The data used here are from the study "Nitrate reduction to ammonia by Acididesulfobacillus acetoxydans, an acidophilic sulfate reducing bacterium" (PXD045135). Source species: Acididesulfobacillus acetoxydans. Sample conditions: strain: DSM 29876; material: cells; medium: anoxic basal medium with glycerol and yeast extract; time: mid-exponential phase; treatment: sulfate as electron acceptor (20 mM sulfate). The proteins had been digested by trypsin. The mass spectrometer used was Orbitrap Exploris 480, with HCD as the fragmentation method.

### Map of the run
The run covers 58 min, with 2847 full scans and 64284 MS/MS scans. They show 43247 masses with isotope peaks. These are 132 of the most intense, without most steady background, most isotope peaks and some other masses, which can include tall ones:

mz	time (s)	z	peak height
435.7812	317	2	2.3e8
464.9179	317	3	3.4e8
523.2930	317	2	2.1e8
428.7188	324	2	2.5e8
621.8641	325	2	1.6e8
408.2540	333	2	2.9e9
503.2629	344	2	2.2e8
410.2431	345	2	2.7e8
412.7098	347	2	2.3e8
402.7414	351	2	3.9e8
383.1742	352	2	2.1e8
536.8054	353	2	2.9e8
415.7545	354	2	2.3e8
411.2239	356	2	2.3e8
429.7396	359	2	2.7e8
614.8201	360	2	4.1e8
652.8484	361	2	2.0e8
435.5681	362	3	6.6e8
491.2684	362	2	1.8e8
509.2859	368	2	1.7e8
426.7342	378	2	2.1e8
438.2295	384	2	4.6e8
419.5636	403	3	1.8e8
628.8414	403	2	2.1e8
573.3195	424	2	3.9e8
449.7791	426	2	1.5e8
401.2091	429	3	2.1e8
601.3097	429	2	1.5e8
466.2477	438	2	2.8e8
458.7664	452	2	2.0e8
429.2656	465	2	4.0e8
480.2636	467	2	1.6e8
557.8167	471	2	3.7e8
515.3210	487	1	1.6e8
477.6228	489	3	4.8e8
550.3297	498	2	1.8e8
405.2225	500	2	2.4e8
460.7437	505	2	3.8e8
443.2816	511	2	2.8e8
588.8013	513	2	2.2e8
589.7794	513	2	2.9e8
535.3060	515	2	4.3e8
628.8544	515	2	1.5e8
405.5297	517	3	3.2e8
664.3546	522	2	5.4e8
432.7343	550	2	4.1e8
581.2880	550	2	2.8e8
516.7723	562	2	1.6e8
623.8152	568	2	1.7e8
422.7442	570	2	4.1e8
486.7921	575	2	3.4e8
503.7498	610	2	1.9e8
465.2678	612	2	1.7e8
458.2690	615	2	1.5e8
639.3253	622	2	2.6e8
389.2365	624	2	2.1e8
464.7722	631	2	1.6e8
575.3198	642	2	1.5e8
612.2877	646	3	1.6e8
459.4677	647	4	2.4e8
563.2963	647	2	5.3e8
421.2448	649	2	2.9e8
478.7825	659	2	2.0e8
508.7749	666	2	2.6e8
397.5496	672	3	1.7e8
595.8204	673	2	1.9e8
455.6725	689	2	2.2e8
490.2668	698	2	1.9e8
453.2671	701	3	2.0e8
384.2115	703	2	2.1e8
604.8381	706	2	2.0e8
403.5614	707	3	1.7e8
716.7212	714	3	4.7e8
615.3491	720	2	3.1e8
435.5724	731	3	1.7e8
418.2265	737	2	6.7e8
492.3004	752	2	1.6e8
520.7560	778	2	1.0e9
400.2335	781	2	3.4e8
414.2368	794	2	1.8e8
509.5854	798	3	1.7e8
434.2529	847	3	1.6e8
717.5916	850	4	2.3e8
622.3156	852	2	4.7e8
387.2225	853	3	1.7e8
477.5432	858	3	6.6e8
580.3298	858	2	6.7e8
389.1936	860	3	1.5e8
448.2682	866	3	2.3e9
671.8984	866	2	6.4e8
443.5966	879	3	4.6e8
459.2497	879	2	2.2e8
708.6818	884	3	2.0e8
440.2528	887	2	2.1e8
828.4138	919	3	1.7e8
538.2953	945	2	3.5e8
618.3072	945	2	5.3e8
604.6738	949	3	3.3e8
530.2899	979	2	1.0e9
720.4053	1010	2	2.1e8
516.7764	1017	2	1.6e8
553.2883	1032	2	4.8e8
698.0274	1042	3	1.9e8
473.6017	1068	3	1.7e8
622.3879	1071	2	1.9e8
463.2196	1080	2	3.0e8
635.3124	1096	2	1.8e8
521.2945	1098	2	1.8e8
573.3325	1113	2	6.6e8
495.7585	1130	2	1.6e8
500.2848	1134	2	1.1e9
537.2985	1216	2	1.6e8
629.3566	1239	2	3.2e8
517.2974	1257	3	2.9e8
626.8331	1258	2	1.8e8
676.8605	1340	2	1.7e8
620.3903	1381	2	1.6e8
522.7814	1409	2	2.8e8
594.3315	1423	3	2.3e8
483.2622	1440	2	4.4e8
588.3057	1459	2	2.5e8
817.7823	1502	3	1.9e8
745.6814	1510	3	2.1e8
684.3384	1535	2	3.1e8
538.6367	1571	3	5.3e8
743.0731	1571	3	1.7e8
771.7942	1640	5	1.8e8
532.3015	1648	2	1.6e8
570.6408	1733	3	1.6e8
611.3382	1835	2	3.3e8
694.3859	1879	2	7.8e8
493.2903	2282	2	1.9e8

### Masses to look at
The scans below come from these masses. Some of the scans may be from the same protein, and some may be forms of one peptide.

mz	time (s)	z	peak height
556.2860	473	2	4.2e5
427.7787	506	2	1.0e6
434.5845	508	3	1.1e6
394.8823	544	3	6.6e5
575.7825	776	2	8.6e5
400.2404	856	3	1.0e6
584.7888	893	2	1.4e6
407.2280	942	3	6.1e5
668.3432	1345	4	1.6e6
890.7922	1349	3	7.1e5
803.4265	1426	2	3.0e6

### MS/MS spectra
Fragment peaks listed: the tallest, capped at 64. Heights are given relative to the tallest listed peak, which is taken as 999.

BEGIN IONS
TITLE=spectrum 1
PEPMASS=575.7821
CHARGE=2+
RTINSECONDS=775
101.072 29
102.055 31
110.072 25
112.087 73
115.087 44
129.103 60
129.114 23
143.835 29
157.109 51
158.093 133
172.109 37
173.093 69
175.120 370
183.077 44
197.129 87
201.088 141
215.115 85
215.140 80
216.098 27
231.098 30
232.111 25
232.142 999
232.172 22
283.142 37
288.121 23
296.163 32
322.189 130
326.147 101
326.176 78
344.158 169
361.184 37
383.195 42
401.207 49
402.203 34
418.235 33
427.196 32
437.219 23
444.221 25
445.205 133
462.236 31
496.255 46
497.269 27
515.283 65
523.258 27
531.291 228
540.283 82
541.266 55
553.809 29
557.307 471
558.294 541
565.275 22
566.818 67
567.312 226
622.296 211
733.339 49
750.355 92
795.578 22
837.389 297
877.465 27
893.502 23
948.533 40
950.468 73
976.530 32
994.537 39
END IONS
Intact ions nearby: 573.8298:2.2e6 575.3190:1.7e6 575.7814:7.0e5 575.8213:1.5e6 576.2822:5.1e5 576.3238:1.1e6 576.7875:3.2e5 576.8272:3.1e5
Rank 1: EALSQGQDFR [0.99]
Explained peaks: {"immonium Q": 101.072, "a1+": 102.055, "immonium R-NH3": 112.087, "immonium R": 129.114, "y1-H2O+": 157.109, "y1-NH3+": 158.093, "a2+": 173.093, "y1+": 175.120, "b2-H2O+": 183.077, "b2+": 201.088, "b3-H2O+": 296.163, "y2+": 322.189, "b4-H2O+": 383.195, "b4+": 401.207, "y3+": 437.219, "y4+": 565.275, "y5+": 622.296, "y6+": 750.355, "y7+": 837.389, "y8+": 950.468}

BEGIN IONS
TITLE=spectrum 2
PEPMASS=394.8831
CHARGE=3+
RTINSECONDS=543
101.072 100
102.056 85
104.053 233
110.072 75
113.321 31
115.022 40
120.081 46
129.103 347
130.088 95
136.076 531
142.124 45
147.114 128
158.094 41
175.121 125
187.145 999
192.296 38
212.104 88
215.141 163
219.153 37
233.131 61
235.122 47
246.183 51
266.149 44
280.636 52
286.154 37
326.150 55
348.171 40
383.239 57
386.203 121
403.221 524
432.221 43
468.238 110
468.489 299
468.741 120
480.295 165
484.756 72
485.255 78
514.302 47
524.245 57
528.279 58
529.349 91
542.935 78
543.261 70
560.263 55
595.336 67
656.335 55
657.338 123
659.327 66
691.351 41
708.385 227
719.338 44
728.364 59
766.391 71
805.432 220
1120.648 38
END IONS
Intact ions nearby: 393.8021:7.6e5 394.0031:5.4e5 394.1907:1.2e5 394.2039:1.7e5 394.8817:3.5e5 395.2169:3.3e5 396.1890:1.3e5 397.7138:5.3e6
Rank 1: TIYPNNPHVK [0.99]
Explained peaks: {"immonium H": 110.072, "y1-H2O+": 129.103, "y1-NH3+": 130.088, "immonium Y": 136.076, "y1+": 147.114, "a2+": 187.145, "int(PN)": 212.104, "b2+": 215.141, "int(PH)": 235.122, "y2+": 246.183, "int(PNN)": 326.150, "y3+": 383.239, "y7++": 403.221, "y4+": 480.295, "y8++": 484.756, "y8++ M+1": 485.255, "int(PNNPH)": 560.263, "int(PNNPHV)": 659.327, "y6-NH3+": 691.351, "y6+": 708.385, "y7+": 805.432}

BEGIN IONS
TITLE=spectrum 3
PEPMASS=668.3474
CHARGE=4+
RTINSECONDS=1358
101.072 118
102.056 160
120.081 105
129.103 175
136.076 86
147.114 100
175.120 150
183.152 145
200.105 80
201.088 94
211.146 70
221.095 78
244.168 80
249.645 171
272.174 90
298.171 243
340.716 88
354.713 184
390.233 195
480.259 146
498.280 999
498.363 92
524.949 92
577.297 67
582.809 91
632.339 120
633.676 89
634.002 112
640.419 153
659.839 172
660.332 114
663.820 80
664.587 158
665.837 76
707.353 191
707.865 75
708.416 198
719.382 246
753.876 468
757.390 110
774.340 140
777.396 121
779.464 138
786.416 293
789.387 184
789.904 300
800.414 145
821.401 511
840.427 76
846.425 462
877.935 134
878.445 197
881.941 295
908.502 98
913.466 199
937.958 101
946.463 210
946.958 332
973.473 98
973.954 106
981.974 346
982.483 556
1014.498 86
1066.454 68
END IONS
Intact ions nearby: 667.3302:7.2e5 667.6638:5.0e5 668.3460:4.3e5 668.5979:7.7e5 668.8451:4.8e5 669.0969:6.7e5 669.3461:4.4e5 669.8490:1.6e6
Rank 1: RAAAQPLAEANAGSVFRNPPGDYAAR [0.90]
Explained peaks: {"immonium Q": 101.072, "immonium E": 102.056, "immonium F": 120.081, "immonium Y": 136.076, "y1+": 175.120, "int(PL-CO)": 183.152, "int(AQ)": 200.105, "int(AE)": 201.088, "int(PL)": 211.146, "b5++": 249.645, "b6++": 298.171, "b7++": 354.713, "b8++": 390.233, "y4+": 480.259, "b5+": 498.280, "b12++": 582.809, "b7+": 708.416, "y14++": 753.876, "b8+": 779.464, "y8+": 846.425, "y17++": 881.941, "b9+": 908.502, "y18-NH3++": 937.958, "y18++": 946.463, "y18++ M+1": 946.958, "y19-NH3++": 973.473, "y19++": 981.974, "y19++ M+1": 982.483}

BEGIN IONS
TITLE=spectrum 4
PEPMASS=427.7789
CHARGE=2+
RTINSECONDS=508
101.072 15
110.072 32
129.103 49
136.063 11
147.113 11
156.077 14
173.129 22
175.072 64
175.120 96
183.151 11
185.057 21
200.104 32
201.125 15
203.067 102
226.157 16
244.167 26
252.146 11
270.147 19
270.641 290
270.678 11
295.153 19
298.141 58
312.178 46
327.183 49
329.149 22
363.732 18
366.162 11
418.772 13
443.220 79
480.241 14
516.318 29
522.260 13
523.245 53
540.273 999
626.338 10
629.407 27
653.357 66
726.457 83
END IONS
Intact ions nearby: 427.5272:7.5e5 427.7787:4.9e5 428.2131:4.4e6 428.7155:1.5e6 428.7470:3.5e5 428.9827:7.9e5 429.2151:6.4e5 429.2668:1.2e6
Rank 1: KPLIVER [0.90]
Explained peaks: {"y1+": 175.120, "b2+": 226.157, "y6++": 363.732, "precursor-H2O++": 418.772, "y4+": 516.318, "y5+": 629.407, "y6+": 726.457}

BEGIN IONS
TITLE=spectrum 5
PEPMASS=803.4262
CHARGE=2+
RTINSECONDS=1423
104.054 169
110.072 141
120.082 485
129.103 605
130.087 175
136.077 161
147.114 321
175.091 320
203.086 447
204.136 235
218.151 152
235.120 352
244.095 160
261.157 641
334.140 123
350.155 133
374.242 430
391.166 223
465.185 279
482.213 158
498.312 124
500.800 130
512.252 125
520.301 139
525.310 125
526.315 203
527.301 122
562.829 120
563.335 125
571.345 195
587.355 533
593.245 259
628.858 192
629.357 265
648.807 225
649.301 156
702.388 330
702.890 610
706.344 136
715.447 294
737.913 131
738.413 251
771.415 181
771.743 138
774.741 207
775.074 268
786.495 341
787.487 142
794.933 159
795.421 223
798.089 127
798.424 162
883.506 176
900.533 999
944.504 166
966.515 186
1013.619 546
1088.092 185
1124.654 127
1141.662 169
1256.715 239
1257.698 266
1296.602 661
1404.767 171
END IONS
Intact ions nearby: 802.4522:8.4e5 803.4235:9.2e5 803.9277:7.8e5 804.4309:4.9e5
Rank 1: MAFDQINAKGGVLGGK [0.99]
Explained peaks: {"immonium M": 104.054, "immonium F": 120.082, "y1-H2O+": 129.103, "y1-NH3+": 130.087, "y1+": 147.114, "a2+": 175.091, "b2+": 203.086, "y2+": 204.136, "int(DQ)": 244.095, "y3+": 261.157, "int(AFD)": 334.140, "b3+": 350.155, "y4+": 374.242, "int(FDQ)": 391.166, "b4+": 465.185, "y12-NH3++": 562.829, "y12-NH3++ M+1": 563.335, "y12++": 571.345, "y7+": 587.355, "b5+": 593.245, "y13++": 628.858, "y13++ M+1": 629.357, "y14++": 702.388, "y8+": 715.447, "y15++": 737.913, "y9+": 786.495, "y10-NH3+": 883.506, "y10+": 900.533, "y11+": 1013.619, "y12-NH3+": 1124.654, "y12+": 1141.662, "y13+": 1256.715}

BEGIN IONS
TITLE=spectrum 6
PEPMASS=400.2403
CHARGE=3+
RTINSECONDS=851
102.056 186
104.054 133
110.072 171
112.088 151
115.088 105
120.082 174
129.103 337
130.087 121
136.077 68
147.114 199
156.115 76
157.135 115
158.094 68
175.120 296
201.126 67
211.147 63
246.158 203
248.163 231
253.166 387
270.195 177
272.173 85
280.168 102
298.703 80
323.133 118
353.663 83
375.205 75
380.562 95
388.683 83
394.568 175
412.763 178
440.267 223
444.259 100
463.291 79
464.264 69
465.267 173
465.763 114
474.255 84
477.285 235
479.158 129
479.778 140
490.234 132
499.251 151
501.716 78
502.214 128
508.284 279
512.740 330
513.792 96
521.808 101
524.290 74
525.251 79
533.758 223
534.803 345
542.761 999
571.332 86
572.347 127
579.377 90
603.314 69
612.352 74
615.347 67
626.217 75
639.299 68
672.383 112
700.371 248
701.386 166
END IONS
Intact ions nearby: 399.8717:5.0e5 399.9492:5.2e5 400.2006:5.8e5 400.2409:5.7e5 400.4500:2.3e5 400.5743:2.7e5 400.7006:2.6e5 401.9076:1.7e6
Rank 1: IRGLRLDEAR [0.99]
Explained peaks: {"immonium E": 102.056, "immonium R-NH3": 112.088, "y1-NH3+": 158.094, "y1+": 175.120, "y2+": 246.158, "b2-NH3+": 253.166, "b2+": 270.195, "b5++": 298.703, "y3+": 375.205, "precursor-NH3+++": 394.568, "b7++": 412.763, "y8++": 465.267, "b8++": 477.285, "y4+": 490.234, "y9-NH3++": 534.803, "b5-NH3+": 579.377, "y5+": 603.314}

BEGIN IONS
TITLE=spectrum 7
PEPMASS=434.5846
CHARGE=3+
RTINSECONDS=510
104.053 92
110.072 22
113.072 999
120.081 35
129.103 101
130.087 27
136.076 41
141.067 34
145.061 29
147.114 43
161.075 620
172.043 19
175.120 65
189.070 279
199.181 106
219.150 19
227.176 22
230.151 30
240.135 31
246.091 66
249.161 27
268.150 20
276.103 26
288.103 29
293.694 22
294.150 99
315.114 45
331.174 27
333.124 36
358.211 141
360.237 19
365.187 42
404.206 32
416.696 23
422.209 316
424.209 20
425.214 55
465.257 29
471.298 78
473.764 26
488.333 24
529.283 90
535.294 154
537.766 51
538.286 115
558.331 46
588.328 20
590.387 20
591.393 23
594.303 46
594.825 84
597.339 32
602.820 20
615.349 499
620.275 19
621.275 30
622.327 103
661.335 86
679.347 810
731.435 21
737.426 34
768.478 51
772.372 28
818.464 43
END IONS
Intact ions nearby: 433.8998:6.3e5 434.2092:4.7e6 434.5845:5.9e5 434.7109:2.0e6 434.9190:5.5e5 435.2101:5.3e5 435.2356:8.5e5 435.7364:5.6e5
Rank 1: LIEQSGWKGKR [0.90]
Explained peaks: {"y1+": 175.120, "a2+": 199.181, "b2+": 227.176, "y3+": 360.237, "y8-NH3++": 465.257, "y4-NH3+": 471.298, "y8++": 473.764, "y4+": 488.333, "y9-H2O++": 529.283, "y9++": 538.286, "y10++": 594.825, "y6+": 731.435, "y7+": 818.464}
Looks chimeric with: GMGSIGAM(ox)K (2+, m/z 434.21): y1+ 147.114, b2+ 189.070, b3+ 246.091, y2+ 294.150, b4+ 333.124, y3+ 365.187, y4+ 422.209, y5+ 535.294, y6+ 622.327, y7+ 679.347

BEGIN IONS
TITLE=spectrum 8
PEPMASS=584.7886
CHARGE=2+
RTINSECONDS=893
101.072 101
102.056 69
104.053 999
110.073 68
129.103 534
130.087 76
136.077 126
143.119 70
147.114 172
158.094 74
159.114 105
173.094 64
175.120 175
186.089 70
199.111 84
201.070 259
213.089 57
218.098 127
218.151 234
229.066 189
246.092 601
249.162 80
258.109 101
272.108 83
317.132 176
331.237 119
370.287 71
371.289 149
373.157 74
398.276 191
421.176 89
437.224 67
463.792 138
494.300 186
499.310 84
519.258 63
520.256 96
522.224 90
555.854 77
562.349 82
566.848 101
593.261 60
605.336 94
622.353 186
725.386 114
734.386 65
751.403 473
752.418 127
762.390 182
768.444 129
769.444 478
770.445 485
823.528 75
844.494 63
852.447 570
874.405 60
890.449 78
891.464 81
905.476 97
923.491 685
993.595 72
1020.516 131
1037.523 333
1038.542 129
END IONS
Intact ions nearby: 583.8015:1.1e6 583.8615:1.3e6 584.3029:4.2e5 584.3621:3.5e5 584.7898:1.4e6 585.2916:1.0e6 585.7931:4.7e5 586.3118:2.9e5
Rank 1: MNATEQYLAK [0.99]
Explained peaks: {"immonium Q": 101.072, "immonium E": 102.056, "immonium M": 104.053, "y1-H2O+": 129.103, "y1-NH3+": 130.087, "immonium Y": 136.077, "y1+": 147.114, "int(NA-CO)": 158.094, "int(AT)": 173.094, "int(NA)": 186.089, "a2+": 218.098, "y2+": 218.151, "b2-NH3+": 229.066, "b2+": 246.092, "int(EQ)": 258.109, "b3+": 317.132, "y3+": 331.237, "int(EQY)": 421.176, "y4+": 494.300, "y9++": 519.258, "int(TEQY)": 522.224, "y5-NH3+": 605.336, "y5+": 622.353, "y6-NH3+": 734.386, "y6+": 751.403, "y7+": 852.447, "y8-H2O+": 905.476, "y8+": 923.491, "y9-NH3+": 1020.516, "y9+": 1037.523}

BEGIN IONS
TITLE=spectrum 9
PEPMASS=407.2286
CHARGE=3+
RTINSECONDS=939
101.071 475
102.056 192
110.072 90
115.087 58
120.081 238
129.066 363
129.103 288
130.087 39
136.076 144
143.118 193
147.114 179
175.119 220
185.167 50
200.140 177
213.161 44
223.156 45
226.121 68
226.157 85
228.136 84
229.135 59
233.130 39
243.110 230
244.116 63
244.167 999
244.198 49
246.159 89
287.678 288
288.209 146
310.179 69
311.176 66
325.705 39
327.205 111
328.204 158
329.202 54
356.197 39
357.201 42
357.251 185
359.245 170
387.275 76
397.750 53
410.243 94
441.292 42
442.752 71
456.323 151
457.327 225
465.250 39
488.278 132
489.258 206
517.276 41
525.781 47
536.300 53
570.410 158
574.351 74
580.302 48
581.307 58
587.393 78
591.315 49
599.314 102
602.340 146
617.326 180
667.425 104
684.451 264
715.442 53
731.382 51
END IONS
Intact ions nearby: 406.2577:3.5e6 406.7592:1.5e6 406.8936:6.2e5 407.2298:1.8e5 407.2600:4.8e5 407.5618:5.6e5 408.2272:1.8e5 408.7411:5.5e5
Rank 1: FRQGLEEIAR at M+1 [0.99]
Explained peaks: {"immonium Q": 101.071, "immonium E": 102.056, "immonium F": 120.081, "y1+": 175.119, "y2+": 246.159, "y6-NH3++": 357.201, "y3+": 359.245, "y4+": 488.278, "b4+": 489.258, "y9++": 536.300, "a5+": 574.351, "y5-H2O+": 599.314, "b5+": 602.340, "y5+": 617.326, "b6+": 731.382}

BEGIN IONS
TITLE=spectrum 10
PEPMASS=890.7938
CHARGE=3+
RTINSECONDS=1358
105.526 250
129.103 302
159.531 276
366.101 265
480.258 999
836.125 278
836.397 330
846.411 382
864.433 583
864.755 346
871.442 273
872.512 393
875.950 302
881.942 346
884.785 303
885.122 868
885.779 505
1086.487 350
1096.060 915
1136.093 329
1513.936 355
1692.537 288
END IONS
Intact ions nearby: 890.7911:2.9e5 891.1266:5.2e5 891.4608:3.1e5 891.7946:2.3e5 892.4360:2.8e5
The same neutral mass as scan 3, in a different charge state and at about the same time. Shared peaks include scan 3's y4+, y8+ and y17++.
Rank 1: RAAAQPLAEANAGSVFRNPPGDYAAR [0.60]
Explained peaks: {"y4+": 480.258, "y8+": 846.411, "y17++": 881.942, "precursor-H2O+++": 884.785, "precursor-NH3+++": 885.122, "b22++": 1096.060}

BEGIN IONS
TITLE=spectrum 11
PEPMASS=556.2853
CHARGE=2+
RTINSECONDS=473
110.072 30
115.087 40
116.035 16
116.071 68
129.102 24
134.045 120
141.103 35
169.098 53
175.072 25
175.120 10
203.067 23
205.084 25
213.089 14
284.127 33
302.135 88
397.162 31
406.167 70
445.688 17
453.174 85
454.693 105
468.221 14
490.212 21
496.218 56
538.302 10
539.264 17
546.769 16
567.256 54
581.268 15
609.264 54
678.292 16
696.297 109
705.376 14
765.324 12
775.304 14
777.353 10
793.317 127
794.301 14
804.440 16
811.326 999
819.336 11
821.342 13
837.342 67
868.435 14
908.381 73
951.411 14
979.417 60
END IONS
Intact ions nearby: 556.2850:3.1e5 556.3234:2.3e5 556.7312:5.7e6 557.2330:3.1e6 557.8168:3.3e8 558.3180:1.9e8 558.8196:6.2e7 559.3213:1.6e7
Rank 1: DKYLM(ox)AQAR [0.90]
Explained peaks: {"y1+": 175.120, "y6+": 705.376, "y7-CH4SO+": 804.440, "y7+": 868.435}
Looks chimeric with: DSGVHAEDPAD (2+, m/z 556.73): y1+ 134.045, b2+ 203.067, y2+ 205.084, y3+ 302.135, b5+ 496.218, b6+ 567.256, b7+ 696.297, b8+ 811.326, b10+ 979.417

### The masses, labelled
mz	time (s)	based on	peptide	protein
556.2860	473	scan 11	DKYLM(ox)AQAR	alanine--glyoxylate transaminase (A0A8S0XBC2)
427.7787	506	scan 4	KPLIVER	alanine--glyoxylate transaminase (A0A8S0XBC2)
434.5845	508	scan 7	LIEQSGWKGKR	murB
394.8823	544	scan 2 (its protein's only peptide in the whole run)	TIYPNNPHVK	Sulfite reductase (NADPH) (A0A8S0WRB9) (rests on one peptide)
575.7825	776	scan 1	EALSQGQDFR	murB
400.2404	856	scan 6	IRGLRLDEAR	Aldehyde oxidase and xanthine dehydrogenase, a/b hammerhead domain protein (A0A8S0W9Y3)
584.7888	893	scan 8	MNATEQYLAK	alanine--glyoxylate transaminase (A0A8S0XBC2)
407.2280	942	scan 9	FRQGLEEIAR at M+1	alanine--glyoxylate transaminase (A0A8S0XBC2)
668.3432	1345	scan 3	RAAAQPLAEANAGSVFRNPPGDYAAR	murB
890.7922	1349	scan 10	RAAAQPLAEANAGSVFRNPPGDYAAR (uncertain)	murB, if the peptide is right
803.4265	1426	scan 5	MAFDQINAKGGVLGGK	Extracellular ligand-binding receptor (A0A8S0XAH4)

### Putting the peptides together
- Scans 1, 3 and 7: 3 peptides of UDP-N-acetylenolpyruvoylglucosamine reductase (murB, A0A8S0XCW5). These scans cover residues 37-46 and 226-262 of its 320 residues. Scan 10 may belong here too.
- Scans 4, 8, 9 and 11: 4 peptides of alanine--glyoxylate transaminase (DEACI_1374, A0A8S0XBC2). These scans cover residues 1-10, 12-20, 26-32 and 337-346 of its 437 residues.